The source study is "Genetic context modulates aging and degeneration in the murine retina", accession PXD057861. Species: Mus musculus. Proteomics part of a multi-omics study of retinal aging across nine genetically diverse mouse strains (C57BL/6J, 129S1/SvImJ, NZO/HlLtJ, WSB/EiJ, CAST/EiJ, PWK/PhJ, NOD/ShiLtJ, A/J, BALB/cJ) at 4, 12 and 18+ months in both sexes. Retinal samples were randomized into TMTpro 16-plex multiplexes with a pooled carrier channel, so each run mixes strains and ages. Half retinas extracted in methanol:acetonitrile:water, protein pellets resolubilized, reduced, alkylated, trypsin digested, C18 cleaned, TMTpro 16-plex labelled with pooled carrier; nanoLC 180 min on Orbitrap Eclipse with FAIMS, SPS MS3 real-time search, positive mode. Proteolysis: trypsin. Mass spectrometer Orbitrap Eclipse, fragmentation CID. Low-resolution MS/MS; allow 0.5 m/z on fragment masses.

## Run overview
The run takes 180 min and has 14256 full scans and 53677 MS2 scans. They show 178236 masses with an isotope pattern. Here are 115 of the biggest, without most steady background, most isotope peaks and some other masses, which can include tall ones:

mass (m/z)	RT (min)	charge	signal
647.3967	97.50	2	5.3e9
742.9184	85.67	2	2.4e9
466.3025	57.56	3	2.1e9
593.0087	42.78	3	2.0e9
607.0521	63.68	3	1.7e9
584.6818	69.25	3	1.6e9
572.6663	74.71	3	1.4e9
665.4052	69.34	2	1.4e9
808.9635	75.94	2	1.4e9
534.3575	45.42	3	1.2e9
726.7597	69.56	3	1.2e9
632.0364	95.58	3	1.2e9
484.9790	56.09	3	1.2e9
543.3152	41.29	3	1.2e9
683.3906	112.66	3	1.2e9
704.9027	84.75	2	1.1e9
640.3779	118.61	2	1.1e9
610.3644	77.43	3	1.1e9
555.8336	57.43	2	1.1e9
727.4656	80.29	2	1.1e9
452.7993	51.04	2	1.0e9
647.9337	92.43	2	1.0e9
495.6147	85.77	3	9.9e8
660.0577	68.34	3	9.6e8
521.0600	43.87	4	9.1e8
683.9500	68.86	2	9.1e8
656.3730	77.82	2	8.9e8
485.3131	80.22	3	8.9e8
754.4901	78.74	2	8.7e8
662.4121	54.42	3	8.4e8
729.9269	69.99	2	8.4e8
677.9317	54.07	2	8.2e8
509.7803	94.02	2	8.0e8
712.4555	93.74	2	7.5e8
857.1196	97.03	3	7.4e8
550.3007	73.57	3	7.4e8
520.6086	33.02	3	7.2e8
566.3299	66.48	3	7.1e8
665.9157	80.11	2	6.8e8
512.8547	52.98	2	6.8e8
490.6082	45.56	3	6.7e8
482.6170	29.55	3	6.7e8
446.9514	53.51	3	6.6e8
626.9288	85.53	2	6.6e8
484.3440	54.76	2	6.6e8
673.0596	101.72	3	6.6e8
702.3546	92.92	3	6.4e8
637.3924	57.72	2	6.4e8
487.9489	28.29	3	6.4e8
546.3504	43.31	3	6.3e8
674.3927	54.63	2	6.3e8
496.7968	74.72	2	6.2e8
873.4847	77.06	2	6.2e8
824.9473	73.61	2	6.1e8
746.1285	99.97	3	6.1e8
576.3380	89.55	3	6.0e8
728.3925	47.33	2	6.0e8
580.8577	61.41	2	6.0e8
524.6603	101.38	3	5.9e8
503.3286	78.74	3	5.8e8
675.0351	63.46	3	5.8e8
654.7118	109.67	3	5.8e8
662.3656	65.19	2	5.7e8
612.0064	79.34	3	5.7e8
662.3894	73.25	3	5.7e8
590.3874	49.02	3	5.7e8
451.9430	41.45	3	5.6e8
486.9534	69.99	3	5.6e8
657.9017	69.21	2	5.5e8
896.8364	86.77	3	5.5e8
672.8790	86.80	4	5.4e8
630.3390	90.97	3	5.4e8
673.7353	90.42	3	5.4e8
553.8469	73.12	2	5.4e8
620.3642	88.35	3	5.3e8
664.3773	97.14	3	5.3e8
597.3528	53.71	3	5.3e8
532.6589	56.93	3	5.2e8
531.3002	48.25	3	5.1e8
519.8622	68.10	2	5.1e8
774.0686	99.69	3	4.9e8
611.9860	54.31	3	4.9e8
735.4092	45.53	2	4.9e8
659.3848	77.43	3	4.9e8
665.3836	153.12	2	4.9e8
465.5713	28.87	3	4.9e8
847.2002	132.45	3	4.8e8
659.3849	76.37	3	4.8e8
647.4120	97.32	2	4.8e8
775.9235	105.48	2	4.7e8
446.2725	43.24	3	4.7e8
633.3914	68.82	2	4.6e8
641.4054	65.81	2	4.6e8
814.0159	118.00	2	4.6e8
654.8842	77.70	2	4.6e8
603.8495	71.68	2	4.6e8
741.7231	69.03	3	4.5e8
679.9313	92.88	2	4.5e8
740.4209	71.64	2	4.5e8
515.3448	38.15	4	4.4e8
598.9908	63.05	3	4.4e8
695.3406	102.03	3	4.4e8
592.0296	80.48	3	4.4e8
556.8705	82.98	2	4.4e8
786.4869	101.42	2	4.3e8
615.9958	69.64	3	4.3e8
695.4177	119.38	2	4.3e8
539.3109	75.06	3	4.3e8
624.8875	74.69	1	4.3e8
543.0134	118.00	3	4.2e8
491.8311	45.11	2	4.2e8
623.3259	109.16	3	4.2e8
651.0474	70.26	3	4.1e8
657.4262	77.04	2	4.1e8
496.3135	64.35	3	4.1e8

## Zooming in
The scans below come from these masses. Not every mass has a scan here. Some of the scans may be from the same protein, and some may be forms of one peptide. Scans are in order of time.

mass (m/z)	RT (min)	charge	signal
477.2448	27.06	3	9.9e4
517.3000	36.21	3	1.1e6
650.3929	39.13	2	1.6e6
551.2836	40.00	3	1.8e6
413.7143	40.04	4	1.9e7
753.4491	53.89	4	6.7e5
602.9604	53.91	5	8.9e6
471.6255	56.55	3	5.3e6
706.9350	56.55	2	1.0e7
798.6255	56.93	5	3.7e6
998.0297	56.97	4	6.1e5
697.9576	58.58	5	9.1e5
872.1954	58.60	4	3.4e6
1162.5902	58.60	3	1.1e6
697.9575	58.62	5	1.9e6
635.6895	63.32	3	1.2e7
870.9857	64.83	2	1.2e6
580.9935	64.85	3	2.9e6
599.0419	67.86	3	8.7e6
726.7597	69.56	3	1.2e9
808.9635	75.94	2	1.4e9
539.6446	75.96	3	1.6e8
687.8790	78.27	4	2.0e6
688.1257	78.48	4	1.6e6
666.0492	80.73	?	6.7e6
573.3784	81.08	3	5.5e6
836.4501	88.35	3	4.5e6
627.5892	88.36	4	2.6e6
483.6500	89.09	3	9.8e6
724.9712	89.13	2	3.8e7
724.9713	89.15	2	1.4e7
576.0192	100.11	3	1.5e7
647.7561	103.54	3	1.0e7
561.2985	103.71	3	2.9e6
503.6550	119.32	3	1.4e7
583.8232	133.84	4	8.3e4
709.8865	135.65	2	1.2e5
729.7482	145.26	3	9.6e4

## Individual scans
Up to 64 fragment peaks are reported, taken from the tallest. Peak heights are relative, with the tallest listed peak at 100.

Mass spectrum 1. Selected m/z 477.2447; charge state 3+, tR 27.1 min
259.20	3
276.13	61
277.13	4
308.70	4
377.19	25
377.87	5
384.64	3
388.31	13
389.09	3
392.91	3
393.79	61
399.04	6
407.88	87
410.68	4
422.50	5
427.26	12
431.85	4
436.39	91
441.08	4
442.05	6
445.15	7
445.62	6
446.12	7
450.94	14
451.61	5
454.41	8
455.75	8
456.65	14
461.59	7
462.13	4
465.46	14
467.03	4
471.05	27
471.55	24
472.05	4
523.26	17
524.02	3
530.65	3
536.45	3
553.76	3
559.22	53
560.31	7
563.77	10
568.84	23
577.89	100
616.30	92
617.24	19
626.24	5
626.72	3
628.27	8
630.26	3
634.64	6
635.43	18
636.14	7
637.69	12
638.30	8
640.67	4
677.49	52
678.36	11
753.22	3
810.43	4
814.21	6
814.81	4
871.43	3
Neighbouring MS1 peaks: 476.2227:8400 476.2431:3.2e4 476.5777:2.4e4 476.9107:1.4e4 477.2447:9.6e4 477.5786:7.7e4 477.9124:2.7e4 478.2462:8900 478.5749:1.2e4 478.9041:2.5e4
Fragment assignments:
- 276.13: y2
- 462.13: y4
- 559.22: y5
- 616.30: y6
- 308.70: y6^2
- 377.19: y7^2
- 810.43: y8
- 523.26: b2
- 677.49: b4
- 407.88: b5^2
- 871.43: b6
- 436.39: b6^2
- 577.89: b9^2
- 628.27: b10^2
- 427.26: b6-H2O^2
- 568.84: b9-H2O^2
- 471.55: parent-H2O^3
- 560.31: y5 isotope
- 617.24: y6 isotope
- 678.36: b4 isotope
ID: (tmtpro)-MSPGHGPGETR (99%)

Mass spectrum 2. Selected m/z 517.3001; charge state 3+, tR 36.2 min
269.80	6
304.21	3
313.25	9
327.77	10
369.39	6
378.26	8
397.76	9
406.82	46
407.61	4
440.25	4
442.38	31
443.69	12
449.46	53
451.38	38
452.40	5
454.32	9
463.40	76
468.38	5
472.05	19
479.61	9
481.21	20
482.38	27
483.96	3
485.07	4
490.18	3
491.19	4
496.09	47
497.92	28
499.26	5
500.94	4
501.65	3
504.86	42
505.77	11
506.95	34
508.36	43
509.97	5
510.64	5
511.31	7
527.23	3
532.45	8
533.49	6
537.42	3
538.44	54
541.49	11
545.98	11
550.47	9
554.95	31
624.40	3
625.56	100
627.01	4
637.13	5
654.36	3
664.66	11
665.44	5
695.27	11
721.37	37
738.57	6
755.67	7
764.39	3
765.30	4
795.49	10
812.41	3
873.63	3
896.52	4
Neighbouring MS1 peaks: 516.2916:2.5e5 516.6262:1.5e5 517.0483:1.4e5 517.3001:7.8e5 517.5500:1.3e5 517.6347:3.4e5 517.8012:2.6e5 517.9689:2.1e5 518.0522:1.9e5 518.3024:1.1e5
Fragment assignments:
- 451.38: y1
- 538.44: y2
- 625.56: y3
- 313.25: y3^2
- 738.57: y4
- 795.49: y5
- 896.52: y6
- 554.95: y8^2
- 442.38: b1
- 654.36: b3
- 327.77: b3^2
- 378.26: b4^2
- 812.41: b5
- 406.82: b5^2
- 463.40: b6^2
- 550.47: b8^2
- 545.98: y8-H2O^2
- 397.76: b5-H2O^2
- 454.32: b6-H2O^2
- 541.49: b8-H2O^2
- 452.40: y1 isotope
ID: (tmtpro)-HPDTGISSK(tmtpro) (99%)

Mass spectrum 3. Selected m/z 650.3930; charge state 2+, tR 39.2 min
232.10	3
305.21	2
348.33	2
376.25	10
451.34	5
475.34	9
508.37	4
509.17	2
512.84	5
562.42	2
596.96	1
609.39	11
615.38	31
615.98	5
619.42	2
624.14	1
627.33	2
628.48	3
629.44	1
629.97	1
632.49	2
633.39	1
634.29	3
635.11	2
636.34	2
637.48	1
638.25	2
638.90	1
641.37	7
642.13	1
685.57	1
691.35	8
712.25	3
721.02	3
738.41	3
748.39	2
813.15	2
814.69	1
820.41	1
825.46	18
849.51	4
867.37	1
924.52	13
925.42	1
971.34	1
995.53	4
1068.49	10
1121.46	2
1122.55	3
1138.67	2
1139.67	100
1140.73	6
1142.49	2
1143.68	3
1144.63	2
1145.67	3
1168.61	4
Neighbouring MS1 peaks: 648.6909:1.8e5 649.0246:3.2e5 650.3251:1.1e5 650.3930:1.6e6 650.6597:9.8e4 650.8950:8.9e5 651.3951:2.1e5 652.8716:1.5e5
Fragment assignments:
- 451.34: y1
- 609.39: y3
- 738.41: y4
- 825.46: y5
- 924.52: y6
- 376.25: b1
- 475.34: b2
- 562.42: b3
- 691.35: b4
- 748.39: b5
- 849.51: b6
- 348.33: a1
- 641.37: parent-H2O^2
- 925.42: y6 isotope
ID: (tmtpro)-AVSEGTK(tmtpro) (99%)

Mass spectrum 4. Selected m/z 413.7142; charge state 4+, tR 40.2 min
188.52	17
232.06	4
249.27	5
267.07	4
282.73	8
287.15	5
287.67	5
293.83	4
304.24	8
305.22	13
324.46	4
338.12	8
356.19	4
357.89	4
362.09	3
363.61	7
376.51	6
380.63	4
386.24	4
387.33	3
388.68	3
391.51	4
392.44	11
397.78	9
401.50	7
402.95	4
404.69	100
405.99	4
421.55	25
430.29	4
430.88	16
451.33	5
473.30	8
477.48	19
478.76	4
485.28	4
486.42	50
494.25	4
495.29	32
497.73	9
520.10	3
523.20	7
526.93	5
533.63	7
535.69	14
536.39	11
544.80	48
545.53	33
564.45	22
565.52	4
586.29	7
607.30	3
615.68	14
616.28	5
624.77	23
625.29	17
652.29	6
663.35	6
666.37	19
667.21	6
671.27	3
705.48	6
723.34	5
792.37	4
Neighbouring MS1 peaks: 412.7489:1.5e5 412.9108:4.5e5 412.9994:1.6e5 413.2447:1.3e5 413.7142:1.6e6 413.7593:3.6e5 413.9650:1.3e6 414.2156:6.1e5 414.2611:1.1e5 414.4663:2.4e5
Fragment assignments:
- 338.12: y2
- 485.28: y3
- 586.29: y4
- 723.34: y5
- 430.88: y6^2
- 495.29: y7^2
- 544.80: y8^2
- 624.77: y9^2
- 564.45: b2
- 663.35: b3
- 792.37: b4
- 486.42: y7-H2O^2
- 565.52: b2 isotope
ID: (tmtpro)-VC(cam)VEHHTFYR (99%)

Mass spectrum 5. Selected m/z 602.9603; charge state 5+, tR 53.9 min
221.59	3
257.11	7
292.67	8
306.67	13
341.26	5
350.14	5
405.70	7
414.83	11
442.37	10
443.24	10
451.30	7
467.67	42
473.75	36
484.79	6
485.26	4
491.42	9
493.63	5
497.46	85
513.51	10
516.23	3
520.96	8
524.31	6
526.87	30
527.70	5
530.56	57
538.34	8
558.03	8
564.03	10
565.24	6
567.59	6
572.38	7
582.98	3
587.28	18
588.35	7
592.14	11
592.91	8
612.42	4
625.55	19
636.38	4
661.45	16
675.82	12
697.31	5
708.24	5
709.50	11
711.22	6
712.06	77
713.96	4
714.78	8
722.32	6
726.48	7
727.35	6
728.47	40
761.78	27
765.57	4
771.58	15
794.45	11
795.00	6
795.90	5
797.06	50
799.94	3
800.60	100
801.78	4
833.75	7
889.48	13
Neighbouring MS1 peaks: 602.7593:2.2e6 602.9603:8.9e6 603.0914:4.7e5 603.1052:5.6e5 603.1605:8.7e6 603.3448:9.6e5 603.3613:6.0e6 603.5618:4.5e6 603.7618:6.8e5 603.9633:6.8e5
Fragment assignments:
- 451.30: y1
- 538.34: y2
- 625.55: y3
- 726.48: y4
- 889.48: y5
- 661.45: y6^2
- 712.06: y7^2
- 761.78: y8^2
- 797.06: y9^2
- 771.58: y13^3
- 442.37: b1
- 513.51: b2
- 612.42: b3
- 306.67: b3^2
- 414.83: b5^2
- 473.75: b8^3
- 497.46: b9^3
- 530.56: b10^3
- 709.50: y4-NH3 or y11^3
- 800.60: y14^3 or a5
ID: (tmtpro)-HAVSEGTK(tmtpro)AVTK(tmtpro)YTSSK(tmtpro) (99%)

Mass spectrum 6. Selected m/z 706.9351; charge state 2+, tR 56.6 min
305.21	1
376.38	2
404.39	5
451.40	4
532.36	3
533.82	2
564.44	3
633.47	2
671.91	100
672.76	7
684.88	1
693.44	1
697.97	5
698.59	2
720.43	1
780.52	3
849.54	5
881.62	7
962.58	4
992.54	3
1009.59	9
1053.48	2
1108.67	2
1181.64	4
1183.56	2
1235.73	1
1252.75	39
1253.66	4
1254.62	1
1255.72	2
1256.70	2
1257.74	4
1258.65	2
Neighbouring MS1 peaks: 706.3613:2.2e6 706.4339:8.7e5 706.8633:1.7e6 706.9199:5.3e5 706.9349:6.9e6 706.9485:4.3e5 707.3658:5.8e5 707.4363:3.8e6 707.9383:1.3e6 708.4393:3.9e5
Fragment assignments:
- 451.40: y1
- 564.44: y2
- 693.44: y3
- 780.52: y4
- 881.62: y5
- 1009.59: y6
- 404.39: b1
- 532.36: b2
- 633.47: b3
- 720.43: b4
- 849.54: b5
- 962.58: b6
- 992.54: y6-NH3
- 376.38: a1
- 697.97: parent-H2O^2
ID: (tmtpro)-VQTSELK(tmtpro) (99%)

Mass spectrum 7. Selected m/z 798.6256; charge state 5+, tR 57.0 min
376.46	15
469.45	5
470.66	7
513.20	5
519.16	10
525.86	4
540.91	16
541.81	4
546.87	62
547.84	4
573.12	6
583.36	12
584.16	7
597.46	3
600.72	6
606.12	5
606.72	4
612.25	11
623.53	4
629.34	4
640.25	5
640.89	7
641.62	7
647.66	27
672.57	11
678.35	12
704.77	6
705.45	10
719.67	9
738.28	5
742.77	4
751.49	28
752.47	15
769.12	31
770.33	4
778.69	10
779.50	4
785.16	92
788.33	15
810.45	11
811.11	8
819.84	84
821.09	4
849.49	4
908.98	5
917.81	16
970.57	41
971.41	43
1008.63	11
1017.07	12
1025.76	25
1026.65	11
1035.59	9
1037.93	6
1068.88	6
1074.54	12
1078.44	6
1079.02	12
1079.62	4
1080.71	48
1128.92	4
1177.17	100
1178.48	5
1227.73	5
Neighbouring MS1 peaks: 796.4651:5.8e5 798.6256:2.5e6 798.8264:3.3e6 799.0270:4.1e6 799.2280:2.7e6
Fragment assignments:
- 597.46: y5
- 751.49: y7
- 970.57: y15^2
- 647.66: y15^3
- 1079.02: y17^2
- 785.16: y19^3
- 469.45: b3^2
- 519.16: b4^2
- 583.36: b5^2
- 769.12: b8^2
- 819.84: b9^2
- 917.81: b11^2
- 1025.76: b13^2
- 1080.71: b21^3
- 376.46: y7^2 or b1
- 1008.63: a4 or b19^3
- 1074.54: b14^2 or b21-H2O^3
- 752.47: y7 isotope
ID: (tmtpro)-AK(tmtpro)EVENEQTPVSEPEEEK(tmtpro)GSQPGPPVER (99%)

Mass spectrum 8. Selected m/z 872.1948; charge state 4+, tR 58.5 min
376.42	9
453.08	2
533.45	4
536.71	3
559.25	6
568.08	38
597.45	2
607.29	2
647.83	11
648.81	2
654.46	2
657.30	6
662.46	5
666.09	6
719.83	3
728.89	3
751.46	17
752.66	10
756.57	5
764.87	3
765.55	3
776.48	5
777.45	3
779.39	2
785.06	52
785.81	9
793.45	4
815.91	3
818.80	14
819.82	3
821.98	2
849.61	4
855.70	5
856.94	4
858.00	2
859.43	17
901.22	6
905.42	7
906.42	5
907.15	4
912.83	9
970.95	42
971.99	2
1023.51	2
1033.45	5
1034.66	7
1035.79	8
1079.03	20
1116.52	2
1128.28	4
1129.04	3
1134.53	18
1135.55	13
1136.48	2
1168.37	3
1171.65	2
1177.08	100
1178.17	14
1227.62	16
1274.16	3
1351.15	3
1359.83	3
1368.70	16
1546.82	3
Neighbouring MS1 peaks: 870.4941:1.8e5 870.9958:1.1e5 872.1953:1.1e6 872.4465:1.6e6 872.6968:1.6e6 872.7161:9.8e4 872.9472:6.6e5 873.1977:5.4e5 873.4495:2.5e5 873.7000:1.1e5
Against scan 7, the neutral mass is about 503.34 Da lighter. The peaks in common include scan 7's y5, y7, y15^2, y17^2 and y19^3. Shifted by that mass, divided by the ion's charge: that scan's b9^2 to 568.08 (b7^2 here).
Fragment assignments:
- 597.45: y5
- 654.46: y6
- 751.46: y7
- 376.42: y7^2
- 1023.51: y10
- 970.95: y15^2
- 1079.03: y17^2
- 1128.28: y18^2
- 1177.08: y19^2
- 785.06: y19^3
- 1227.62: y20^2
- 818.80: y20^3
- 533.45: b2
- 662.46: b3
- 776.48: b4
- 905.42: b5
- 1033.45: b6
- 1134.53: b7
- 568.08: b7^2
- 1546.82: b11
- 777.45: b4 isotope
- 906.42: b5 isotope
- 1135.55: b7 isotope
ID: (tmtpro)-EVENEQTPVSEPEEEK(tmtpro)GSQPGPPVER (99%)

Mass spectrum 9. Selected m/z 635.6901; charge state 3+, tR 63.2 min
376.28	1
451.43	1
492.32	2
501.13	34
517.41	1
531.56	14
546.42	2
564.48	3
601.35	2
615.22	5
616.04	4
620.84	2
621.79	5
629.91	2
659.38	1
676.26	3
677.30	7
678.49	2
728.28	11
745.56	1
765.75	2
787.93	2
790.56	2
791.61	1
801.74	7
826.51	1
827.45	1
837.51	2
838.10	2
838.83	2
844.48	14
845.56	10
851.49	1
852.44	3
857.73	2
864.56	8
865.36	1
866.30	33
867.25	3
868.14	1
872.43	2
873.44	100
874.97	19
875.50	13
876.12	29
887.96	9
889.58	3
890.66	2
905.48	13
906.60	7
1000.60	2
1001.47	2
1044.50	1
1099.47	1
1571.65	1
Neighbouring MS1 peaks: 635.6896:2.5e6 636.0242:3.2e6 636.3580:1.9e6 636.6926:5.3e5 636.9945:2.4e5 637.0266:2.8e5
Fragment assignments:
- 676.26: y5
- 844.48: y7
- 1000.60: y8
- 501.13: y8^2
- 564.48: b3
- 677.30: b4
- 790.56: b5
- 905.48: b6
- 531.56: b7^2
- 728.28: b11^2
- 801.74: b12^2
- 866.30: b13^2
- 629.91: parent-H2O^3
- 678.49: b4 isotope
- 791.61: b5 isotope
- 845.56: y7 isotope
- 906.60: b6 isotope
- 1001.47: y8 isotope
ID: (tmtpro)-ASTLIDRPAPQFER (99%)

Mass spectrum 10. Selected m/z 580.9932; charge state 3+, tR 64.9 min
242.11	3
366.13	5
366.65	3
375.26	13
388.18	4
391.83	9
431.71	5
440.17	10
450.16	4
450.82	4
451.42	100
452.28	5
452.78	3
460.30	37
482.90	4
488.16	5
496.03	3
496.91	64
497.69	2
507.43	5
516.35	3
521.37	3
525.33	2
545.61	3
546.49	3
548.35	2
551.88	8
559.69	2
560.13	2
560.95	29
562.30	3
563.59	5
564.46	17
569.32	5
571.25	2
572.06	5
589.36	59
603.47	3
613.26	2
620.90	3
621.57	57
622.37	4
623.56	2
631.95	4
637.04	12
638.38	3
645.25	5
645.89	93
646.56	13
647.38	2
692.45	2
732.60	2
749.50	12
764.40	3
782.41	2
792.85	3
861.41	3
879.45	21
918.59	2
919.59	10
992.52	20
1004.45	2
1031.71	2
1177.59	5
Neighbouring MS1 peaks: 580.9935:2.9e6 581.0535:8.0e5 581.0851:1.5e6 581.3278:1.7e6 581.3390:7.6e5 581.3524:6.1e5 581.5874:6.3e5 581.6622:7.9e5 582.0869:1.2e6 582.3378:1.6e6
Fragment assignments:
- 451.42: y1
- 564.46: y2
- 621.57: y3
- 879.45: y5
- 440.17: y5^2
- 560.95: b9^2
- 1177.59: b10
- 589.36: b10^2
- 645.89: b11^2
- 603.47: y3-H2O
- 732.60: y4-H2O
- 919.59: y6-NH3
- 637.04: b11-H2O^2
- 562.30: a3
- 452.28: y1 isotope
- 622.37: y3 isotope
ID: (tmtpro)-LGDAGSGEEGLK(tmtpro) (90%)

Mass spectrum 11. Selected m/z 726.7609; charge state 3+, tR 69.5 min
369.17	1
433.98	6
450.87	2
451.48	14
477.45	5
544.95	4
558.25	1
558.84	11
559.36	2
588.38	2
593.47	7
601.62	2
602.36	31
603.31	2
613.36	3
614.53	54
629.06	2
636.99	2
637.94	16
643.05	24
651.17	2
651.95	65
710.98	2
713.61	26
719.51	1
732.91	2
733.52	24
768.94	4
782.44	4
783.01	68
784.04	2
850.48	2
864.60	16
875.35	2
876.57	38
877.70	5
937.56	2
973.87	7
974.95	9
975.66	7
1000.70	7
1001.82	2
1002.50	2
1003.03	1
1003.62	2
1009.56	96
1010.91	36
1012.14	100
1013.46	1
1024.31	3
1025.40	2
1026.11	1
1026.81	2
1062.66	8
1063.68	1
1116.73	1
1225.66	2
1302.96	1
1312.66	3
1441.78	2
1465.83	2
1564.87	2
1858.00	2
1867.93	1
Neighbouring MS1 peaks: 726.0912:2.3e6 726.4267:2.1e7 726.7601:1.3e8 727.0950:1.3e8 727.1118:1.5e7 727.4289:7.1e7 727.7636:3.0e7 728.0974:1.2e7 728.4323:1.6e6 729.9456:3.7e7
Fragment assignments:
- 451.48: y1
- 614.53: y2
- 713.61: y3
- 876.57: y4
- 975.66: y5
- 1062.66: y6
- 613.36: y7^2
- 1312.66: y8
- 433.98: b2^2
- 477.45: b3^2
- 1116.73: b4
- 558.84: b4^2
- 602.36: b5^2
- 651.95: b6^2
- 733.52: b7^2
- 1564.87: b8
- 783.01: b8^2
- 864.60: b9^2
- 593.47: b5-H2O^2
- 643.05: b6-H2O^2
- 877.70: y4 isotope
- 1063.68: y6 isotope
ID: (tmtpro)-K(tmtpro)ESYSVYVYK(tmtpro) (99%)

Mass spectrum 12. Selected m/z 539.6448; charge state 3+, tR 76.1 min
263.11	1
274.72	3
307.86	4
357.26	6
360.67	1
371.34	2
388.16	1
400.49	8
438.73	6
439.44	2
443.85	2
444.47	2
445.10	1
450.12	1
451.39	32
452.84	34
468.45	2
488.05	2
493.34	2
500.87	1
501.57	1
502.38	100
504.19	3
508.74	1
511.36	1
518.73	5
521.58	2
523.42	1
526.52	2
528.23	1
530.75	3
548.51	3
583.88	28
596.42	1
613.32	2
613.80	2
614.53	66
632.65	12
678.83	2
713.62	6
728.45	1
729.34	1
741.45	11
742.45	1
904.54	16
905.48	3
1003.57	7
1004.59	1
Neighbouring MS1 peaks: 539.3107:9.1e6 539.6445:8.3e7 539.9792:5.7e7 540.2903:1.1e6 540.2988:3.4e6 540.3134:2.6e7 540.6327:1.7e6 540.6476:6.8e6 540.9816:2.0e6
Compared with scan 11, the neutral mass is about 561.35 Da lighter. Shared peaks include that scan's y1, y2 and y3. Shifted by that mass, divided by the ion's charge: that scan's b7^2 to 452.84 (b5^2 here), b8 to 1003.57 (b6 here), b8^2 to 502.38 (b6^2 here), b9^2 to 583.88 (b7^2 here).
Fragment assignments:
- 451.39: y1
- 614.53: y2
- 307.86: y2^2
- 713.62: y3
- 357.26: y3^2
- 438.73: y4^2
- 741.45: b4
- 904.54: b5
- 452.84: b5^2
- 1003.57: b6
- 502.38: b6^2
- 583.88: b7^2
- 742.45: b4 isotope
- 905.48: b5 isotope
- 1004.59: b6 isotope
ID: (tmtpro)-SYSVYVYK(tmtpro) (99%)

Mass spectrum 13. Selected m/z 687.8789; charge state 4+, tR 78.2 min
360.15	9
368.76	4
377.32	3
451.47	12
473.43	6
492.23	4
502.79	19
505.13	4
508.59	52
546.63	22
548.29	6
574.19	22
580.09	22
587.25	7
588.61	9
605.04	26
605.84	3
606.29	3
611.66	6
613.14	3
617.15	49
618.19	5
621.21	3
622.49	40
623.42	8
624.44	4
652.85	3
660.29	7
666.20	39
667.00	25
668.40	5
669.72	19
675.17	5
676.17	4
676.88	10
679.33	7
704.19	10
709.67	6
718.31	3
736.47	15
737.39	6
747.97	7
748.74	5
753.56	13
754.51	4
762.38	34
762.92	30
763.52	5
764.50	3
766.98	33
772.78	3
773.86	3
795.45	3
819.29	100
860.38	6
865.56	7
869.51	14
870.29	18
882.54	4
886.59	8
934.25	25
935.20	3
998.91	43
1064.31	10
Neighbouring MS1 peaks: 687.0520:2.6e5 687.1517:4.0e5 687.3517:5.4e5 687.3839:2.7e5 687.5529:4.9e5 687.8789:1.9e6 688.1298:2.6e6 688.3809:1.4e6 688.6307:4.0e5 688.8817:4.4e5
Fragment assignments:
- 451.47: y1
- 508.59: y2
- 622.49: y3
- 753.56: y4
- 882.54: y5
- 669.72: b7^2
- 762.38: b9^2
- 819.29: b10^2
- 869.51: b11^2
- 934.25: b12^2
- 998.91: b13^2
- 736.47: y4-NH3
- 865.56: y5-NH3
- 704.19: b8-H2O^2
- 605.04: b6^2 or y8-NH3^2
- 1064.31: b14^2 or y14-H2O^2
- 623.42: y3 isotope
- 737.39: y4-NH3 isotope
- 754.51: y4 isotope
ID: (tmtpro)-AEVGK(tmtpro)DESVITEEMNGK(tmtpro) (99%)

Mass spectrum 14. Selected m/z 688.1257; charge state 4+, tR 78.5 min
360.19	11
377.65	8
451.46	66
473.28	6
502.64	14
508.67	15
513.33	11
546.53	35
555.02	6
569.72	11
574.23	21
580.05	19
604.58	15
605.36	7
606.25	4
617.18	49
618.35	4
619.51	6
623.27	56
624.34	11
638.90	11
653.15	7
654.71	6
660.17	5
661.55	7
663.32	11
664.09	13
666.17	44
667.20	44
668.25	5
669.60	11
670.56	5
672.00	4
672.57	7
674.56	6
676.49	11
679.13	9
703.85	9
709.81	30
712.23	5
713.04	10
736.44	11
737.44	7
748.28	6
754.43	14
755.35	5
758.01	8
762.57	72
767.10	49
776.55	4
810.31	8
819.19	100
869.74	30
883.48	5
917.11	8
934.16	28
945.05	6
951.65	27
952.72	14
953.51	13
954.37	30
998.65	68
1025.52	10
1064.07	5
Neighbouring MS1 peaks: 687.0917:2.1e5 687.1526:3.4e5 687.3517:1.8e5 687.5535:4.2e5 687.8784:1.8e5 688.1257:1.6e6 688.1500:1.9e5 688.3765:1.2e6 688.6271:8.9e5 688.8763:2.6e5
Against scan 13, the neutral mass is about 0.99 Da heavier. The peaks in common include scan 13's b7^2, b9^2, b10^2, b11^2, b12^2, b13^2, y1 and y2.
Fragment assignments:
- 451.46: y1
- 508.67: y2
- 623.27: y3
- 754.43: y4
- 883.48: y5
- 663.32: y9^2
- 604.58: b3
- 661.55: b4
- 669.60: b7^2
- 713.04: b8^2
- 762.57: b9^2
- 819.19: b10^2
- 869.74: b11^2
- 934.16: b12^2
- 998.65: b13^2
- 736.44: y4-H2O
- 624.34: y3 isotope
- 755.35: y4 isotope
ID: (tmtpro)-AEVGK(tmtpro)DESVITEEMN(deam)GK(tmtpro) (98%)

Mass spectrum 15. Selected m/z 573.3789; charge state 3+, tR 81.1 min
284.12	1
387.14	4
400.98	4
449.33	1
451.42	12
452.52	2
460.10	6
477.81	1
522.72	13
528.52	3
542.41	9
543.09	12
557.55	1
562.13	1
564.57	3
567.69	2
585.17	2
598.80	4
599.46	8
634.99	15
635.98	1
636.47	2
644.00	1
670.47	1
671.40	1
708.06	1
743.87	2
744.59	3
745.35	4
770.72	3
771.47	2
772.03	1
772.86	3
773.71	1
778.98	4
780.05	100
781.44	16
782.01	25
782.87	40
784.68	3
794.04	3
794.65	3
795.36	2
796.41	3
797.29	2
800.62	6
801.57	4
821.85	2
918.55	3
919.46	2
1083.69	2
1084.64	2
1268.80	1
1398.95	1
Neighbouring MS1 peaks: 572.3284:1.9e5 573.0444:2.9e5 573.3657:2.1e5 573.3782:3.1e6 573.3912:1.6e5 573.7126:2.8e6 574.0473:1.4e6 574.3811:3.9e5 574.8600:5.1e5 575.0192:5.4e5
Fragment assignments:
- 451.42: y1
- 522.72: y2
- 918.55: y6
- 460.10: y6^2
- 800.62: b4
- 400.98: b4^2
- 1083.69: b7
- 542.41: b7^2
- 598.80: b8^2
- 452.52: y1 isotope
- 801.57: b4 isotope
- 919.46: y6 isotope
- 1084.64: b7 isotope
ID: (tmtpro)-RLLLPGELAK(tmtpro) (99%)

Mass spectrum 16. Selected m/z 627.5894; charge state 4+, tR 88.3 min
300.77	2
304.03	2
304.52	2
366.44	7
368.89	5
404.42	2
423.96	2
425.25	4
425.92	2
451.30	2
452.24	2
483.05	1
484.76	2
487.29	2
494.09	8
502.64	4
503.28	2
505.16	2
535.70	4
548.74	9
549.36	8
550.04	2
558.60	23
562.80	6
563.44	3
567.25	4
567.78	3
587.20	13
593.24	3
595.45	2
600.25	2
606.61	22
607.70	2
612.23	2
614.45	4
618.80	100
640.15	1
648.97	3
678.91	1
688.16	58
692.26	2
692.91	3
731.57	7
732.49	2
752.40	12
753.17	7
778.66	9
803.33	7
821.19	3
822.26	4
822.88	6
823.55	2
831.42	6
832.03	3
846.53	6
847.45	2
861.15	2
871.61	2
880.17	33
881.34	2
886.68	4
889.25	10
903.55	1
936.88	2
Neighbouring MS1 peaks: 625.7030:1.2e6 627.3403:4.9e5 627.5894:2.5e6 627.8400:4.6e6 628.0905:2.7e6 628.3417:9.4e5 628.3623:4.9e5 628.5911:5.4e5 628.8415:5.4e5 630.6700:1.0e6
Fragment assignments:
- 606.61: y7^2
- 688.16: y8^2
- 752.40: y9^2
- 889.25: y12^2
- 731.57: b4
- 846.53: b5
- 648.97: b9^2
- 548.74: y11-H2O^3
- 880.17: y12-H2O^2
- 587.20: y12-H2O^3
- 558.60: b8-H2O^2
- 732.49: b4 isotope
- 847.45: b5 isotope
ID: (tmtpro)-VTLLDGTEYSC(cam)DLEK(tmtpro)R (99%)

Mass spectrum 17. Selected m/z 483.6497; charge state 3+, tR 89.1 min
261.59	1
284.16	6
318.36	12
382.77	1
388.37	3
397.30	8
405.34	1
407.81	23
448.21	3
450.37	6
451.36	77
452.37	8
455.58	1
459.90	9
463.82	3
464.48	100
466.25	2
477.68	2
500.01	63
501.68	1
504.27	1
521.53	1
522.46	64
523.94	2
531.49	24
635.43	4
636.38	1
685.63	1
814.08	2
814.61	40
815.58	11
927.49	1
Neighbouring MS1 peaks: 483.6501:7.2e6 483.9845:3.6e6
Relative to scan 15, the neutral mass is about 269.19 Da lighter. Recurring here: scan 15's y1, y2 and y6^2. Moved by the same mass, divided by the ion's charge: that scan's b4 to 531.49 (b2 here), b7 to 814.61 (b5 here), b7^2 to 407.81 (b5^2 here), b8^2 to 464.48 (b6^2 here).
Fragment assignments:
- 451.36: y1
- 522.46: y2
- 635.43: y3
- 318.36: y3^2
- 459.90: y6^2
- 531.49: b2
- 814.61: b5
- 407.81: b5^2
- 464.48: b6^2
- 500.01: b7^2
- 452.37: y1 isotope
- 636.38: y3 isotope
- 815.58: b5 isotope
ID: (tmtpro)-LLPGELAK(tmtpro) (99%)

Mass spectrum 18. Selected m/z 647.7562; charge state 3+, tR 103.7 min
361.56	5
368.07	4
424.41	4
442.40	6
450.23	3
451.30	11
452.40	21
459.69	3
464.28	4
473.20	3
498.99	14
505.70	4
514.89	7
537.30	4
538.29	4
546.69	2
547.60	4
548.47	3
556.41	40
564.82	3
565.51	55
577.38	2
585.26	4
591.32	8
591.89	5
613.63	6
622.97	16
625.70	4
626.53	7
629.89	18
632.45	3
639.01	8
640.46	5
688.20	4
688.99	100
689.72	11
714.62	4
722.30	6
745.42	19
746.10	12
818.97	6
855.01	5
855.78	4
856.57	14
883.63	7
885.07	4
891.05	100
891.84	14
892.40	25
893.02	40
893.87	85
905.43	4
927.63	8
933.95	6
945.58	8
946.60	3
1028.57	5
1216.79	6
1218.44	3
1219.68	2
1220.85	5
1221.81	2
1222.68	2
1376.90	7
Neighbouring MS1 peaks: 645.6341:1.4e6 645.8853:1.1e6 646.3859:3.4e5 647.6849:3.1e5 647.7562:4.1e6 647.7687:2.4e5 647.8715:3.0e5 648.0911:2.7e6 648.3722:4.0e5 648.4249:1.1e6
Fragment assignments:
- 451.30: y1
- 883.63: y2
- 442.40: y2^2
- 498.99: y3^2
- 591.89: y4^2
- 640.46: y5^2
- 1376.90: y6
- 688.99: y6^2
- 745.42: y7^2
- 452.40: b1
- 565.51: b2
- 945.58: b5
- 927.63: b5-H2O
- 464.28: b5-H2O^2
- 537.30: a2
- 946.60: b5 isotope
ID: (tmtpro)-FIPPWLK(tmtpro)K(tmtpro) (99%)

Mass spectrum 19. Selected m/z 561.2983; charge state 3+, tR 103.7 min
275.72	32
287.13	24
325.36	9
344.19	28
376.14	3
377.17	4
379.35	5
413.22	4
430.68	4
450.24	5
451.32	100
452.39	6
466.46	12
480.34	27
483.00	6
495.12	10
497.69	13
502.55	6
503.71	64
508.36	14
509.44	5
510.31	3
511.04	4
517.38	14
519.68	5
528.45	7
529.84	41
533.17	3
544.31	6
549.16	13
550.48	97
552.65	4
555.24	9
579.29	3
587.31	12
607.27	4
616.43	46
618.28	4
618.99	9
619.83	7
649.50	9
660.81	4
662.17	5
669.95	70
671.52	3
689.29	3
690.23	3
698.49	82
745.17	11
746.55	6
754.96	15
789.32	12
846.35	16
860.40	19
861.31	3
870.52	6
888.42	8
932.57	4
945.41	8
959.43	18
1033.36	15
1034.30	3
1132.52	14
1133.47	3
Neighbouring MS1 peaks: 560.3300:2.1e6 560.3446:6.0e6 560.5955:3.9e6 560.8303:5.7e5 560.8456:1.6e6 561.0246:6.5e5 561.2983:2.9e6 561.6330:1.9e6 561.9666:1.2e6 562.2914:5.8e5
Fragment assignments:
- 451.32: y1
- 550.48: y2
- 275.72: y2^2
- 649.50: y3
- 325.36: y3^2
- 528.45: y7^2
- 669.95: y10^2
- 698.49: y11^2
- 754.96: y12^2
- 287.13: b2
- 344.19: b3
- 870.52: b9
- 1033.36: b10
- 517.38: b10^2
- 1132.52: b11
- 616.43: b12^2
- 508.36: b10-H2O^2
- 607.27: b12-H2O^2
- 413.22: a4
- 452.39: y1 isotope
- 1034.30: b10 isotope
- 1133.47: b11 isotope
ID: (ac)-MLGPEGGEGYVVK(tmtpro) (99%)

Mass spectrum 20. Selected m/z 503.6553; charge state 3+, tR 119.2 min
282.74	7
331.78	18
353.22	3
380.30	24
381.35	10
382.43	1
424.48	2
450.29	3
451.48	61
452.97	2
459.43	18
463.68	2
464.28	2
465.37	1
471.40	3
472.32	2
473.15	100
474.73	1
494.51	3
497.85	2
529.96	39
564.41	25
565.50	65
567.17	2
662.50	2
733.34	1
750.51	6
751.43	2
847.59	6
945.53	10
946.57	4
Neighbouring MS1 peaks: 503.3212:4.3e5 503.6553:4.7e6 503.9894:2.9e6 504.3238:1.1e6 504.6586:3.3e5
Fragment assignments:
- 451.48: y1
- 564.41: y2
- 282.74: y2^2
- 750.51: y3
- 847.59: y4
- 424.48: y4^2
- 565.50: b2
- 662.50: b3
- 331.78: b3^2
- 380.30: b4^2
- 945.53: b5
- 529.96: b6^2
- 473.15: y5^2 or b5^2
- 497.85: parent-H2O^3
- 751.43: y3 isotope
- 946.57: b5 isotope
ID: (tmtpro)-LFPPWIK(tmtpro) (45%); else (tmtpro)-FIPPWLK(tmtpro) (40%)
The evidence is split between these peptides.

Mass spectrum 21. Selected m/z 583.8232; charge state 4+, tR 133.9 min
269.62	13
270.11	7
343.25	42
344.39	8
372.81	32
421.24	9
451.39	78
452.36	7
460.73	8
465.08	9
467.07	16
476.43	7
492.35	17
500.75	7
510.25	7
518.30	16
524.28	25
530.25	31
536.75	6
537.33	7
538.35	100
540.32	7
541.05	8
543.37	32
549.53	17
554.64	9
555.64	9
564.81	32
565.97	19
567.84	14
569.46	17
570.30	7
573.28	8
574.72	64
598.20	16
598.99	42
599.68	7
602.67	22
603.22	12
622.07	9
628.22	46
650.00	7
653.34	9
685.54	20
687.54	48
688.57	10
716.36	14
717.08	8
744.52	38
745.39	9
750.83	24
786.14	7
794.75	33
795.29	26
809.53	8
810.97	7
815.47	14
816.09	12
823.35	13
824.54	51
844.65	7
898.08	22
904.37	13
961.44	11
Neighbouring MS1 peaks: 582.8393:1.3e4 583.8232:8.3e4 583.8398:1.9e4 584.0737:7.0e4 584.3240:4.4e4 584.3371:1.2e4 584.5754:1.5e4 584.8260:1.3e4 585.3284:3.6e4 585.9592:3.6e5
Fragment assignments:
- 451.39: y1
- 538.35: y2
- 685.54: y3
- 343.25: y3^2
- 653.34: y8^2
- 794.75: y10^2
- 823.35: y11^2
- 687.54: b4
- 744.52: b5
- 564.81: b8^2
- 824.54: b12^2
- 898.08: b13^2
- 786.14: y10-H2O^2
- 815.47: y4-NH3 or b12-H2O^2
- 452.36: y1 isotope
- 688.57: b4 isotope
- 745.39: b5 isotope
ID: (tmtpro)-IGVIGPWTC(cam)DPFFSK(tmtpro) (99%)

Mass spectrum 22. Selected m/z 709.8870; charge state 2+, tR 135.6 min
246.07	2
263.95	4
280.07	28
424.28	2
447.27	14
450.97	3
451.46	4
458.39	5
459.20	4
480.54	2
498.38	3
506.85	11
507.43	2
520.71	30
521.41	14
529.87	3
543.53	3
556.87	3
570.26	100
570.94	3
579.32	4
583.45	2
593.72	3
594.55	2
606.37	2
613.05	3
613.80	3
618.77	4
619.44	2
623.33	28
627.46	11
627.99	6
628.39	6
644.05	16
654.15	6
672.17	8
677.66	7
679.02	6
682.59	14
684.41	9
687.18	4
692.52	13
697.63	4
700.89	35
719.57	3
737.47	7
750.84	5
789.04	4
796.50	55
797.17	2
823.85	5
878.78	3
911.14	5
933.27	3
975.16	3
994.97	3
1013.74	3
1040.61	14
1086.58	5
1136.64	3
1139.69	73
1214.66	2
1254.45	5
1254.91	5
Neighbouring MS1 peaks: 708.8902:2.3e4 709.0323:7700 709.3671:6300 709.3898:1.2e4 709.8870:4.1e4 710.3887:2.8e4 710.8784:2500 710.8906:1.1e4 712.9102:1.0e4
Fragment assignments:
- 280.07: y2
- 623.33: y5
- 737.47: y6
- 682.59: b3
- 796.50: b4
- 1040.61: b6
- 1139.69: b7
- 606.37: y5-NH3
- 700.89: parent-H2O^2
ID: (tmtpro)-TYINPFVNF (99%)

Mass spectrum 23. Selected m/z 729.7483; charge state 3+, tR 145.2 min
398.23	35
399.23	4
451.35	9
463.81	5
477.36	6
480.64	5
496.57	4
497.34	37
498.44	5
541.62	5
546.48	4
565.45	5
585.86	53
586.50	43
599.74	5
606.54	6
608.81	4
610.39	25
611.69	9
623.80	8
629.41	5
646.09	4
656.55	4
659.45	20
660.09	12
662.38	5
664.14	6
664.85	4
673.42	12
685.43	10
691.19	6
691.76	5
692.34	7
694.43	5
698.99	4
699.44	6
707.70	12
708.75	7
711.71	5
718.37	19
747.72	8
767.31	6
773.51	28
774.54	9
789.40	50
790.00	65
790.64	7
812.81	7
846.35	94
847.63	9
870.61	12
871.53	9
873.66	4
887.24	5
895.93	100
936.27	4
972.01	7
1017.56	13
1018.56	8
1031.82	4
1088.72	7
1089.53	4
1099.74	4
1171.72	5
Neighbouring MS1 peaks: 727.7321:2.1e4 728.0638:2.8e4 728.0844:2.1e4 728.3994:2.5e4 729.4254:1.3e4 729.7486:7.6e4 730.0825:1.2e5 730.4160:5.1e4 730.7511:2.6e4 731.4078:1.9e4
Fragment assignments:
- 398.23: y3
- 497.34: y4
- 610.39: y5
- 1017.56: y8
- 1088.72: y9
- 608.81: y10^2
- 707.70: y12^2
- 546.48: b2
- 773.51: b4
- 1099.74: b7
- 585.86: b8^2
- 789.40: b11^2
- 846.35: b12^2
- 895.93: b13^2
- 870.61: b5 or y7
- 399.23: y3 isotope
- 498.44: y4 isotope
- 774.54: b4 isotope
- 1018.56: y8 isotope
- 1089.53: y9 isotope
ID: (tmtpro)-LQLNPTQAFFLLVNQH (99%)

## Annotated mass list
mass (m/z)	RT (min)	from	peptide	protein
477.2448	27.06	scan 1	(tmtpro)-MSPGHGPGETR	Epb41l2
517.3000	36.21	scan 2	(tmtpro)-HPDTGISSK(tmtpro)	H2bc4 (or a close relative)
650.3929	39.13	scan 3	(tmtpro)-AVSEGTK(tmtpro)	H2bc4 (or a close relative)
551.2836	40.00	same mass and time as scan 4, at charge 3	(tmtpro)-VC(cam)VEHHTFYR	Epb41l2
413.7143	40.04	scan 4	(tmtpro)-VC(cam)VEHHTFYR	Epb41l2
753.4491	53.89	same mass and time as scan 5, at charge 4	(tmtpro)-HAVSEGTK(tmtpro)AVTK(tmtpro)YTSSK(tmtpro)	H2bc4 (or a close relative)
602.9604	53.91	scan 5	(tmtpro)-HAVSEGTK(tmtpro)AVTK(tmtpro)YTSSK(tmtpro)	H2bc4 (or a close relative)
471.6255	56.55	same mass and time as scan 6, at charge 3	(tmtpro)-VQTSELK(tmtpro)	Epb41l2
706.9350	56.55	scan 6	(tmtpro)-VQTSELK(tmtpro)	Epb41l2
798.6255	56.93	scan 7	(tmtpro)-AK(tmtpro)EVENEQTPVSEPEEEK(tmtpro)GSQPGPPVER	Epb41l2
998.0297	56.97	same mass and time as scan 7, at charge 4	(tmtpro)-AK(tmtpro)EVENEQTPVSEPEEEK(tmtpro)GSQPGPPVER	Epb41l2
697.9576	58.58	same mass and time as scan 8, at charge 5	(tmtpro)-EVENEQTPVSEPEEEK(tmtpro)GSQPGPPVER	Epb41l2
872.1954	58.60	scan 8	(tmtpro)-EVENEQTPVSEPEEEK(tmtpro)GSQPGPPVER	Epb41l2
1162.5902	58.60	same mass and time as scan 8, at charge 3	(tmtpro)-EVENEQTPVSEPEEEK(tmtpro)GSQPGPPVER	Epb41l2
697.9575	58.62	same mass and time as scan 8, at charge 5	(tmtpro)-EVENEQTPVSEPEEEK(tmtpro)GSQPGPPVER	Epb41l2
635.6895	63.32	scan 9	(tmtpro)-ASTLIDRPAPQFER	Epb41l2
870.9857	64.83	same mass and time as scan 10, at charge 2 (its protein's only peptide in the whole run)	(tmtpro)-LGDAGSGEEGLK(tmtpro)	Cramp1 (rests on one peptide)
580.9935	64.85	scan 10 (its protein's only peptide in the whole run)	(tmtpro)-LGDAGSGEEGLK(tmtpro)	Cramp1 (rests on one peptide)
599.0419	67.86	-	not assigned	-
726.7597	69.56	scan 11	(tmtpro)-K(tmtpro)ESYSVYVYK(tmtpro)	H2bc4 (or a close relative)
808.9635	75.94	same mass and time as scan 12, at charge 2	(tmtpro)-SYSVYVYK(tmtpro)	H2bc4 (or a close relative)
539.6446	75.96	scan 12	(tmtpro)-SYSVYVYK(tmtpro)	H2bc4 (or a close relative)
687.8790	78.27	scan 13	(tmtpro)-AEVGK(tmtpro)DESVITEEMNGK(tmtpro)	Epb41l2
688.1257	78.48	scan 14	(tmtpro)-AEVGK(tmtpro)DESVITEEMN(deam)GK(tmtpro)	Epb41l2
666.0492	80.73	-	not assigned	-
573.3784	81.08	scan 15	(tmtpro)-RLLLPGELAK(tmtpro)	H2bc4 (or a close relative)
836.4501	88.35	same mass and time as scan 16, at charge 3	(tmtpro)-VTLLDGTEYSC(cam)DLEK(tmtpro)R	Epb41l2
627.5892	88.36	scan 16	(tmtpro)-VTLLDGTEYSC(cam)DLEK(tmtpro)R	Epb41l2
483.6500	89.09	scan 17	(tmtpro)-LLPGELAK(tmtpro)	H2bc4 (or a close relative)
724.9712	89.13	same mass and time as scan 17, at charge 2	(tmtpro)-LLPGELAK(tmtpro)	H2bc4 (or a close relative)
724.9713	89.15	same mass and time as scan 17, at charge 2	(tmtpro)-LLPGELAK(tmtpro)	H2bc4 (or a close relative)
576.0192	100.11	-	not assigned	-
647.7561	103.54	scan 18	(tmtpro)-FIPPWLK(tmtpro)K(tmtpro)	Epb41l2
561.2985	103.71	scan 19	(ac)-MLGPEGGEGYVVK(tmtpro)	Hnrnpf
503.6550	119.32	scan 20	(tmtpro)-LFPPWIK(tmtpro) (only a guess)	-
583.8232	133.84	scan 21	(tmtpro)-IGVIGPWTC(cam)DPFFSK(tmtpro)	Gucy2f
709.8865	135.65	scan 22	(tmtpro)-TYINPFVNF	Sec24a
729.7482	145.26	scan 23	(tmtpro)-LQLNPTQAFFLLVNQH	Map1lc3a

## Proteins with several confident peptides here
- Scans 1, 4, 6, 7, 8, 9, 13, 14, 16 and 18: 9 peptides of Band 4.1-like protein 2 (Epb41l2, O70318). These scans cover residues 27-54, 76-83, 190-196, 215-230, 480-489, 521-534, 679-695 and 697-707 of its 988 residues.
- Scans 2, 3, 5, 11, 12, 15 and 17: 7 peptides of Histone H2B type 1-C/E/G (H2bc4, Q6ZWY9). These scans cover residues 35-44, 50-58 and 100-126 of its 126 residues. Each could also come from a close relative.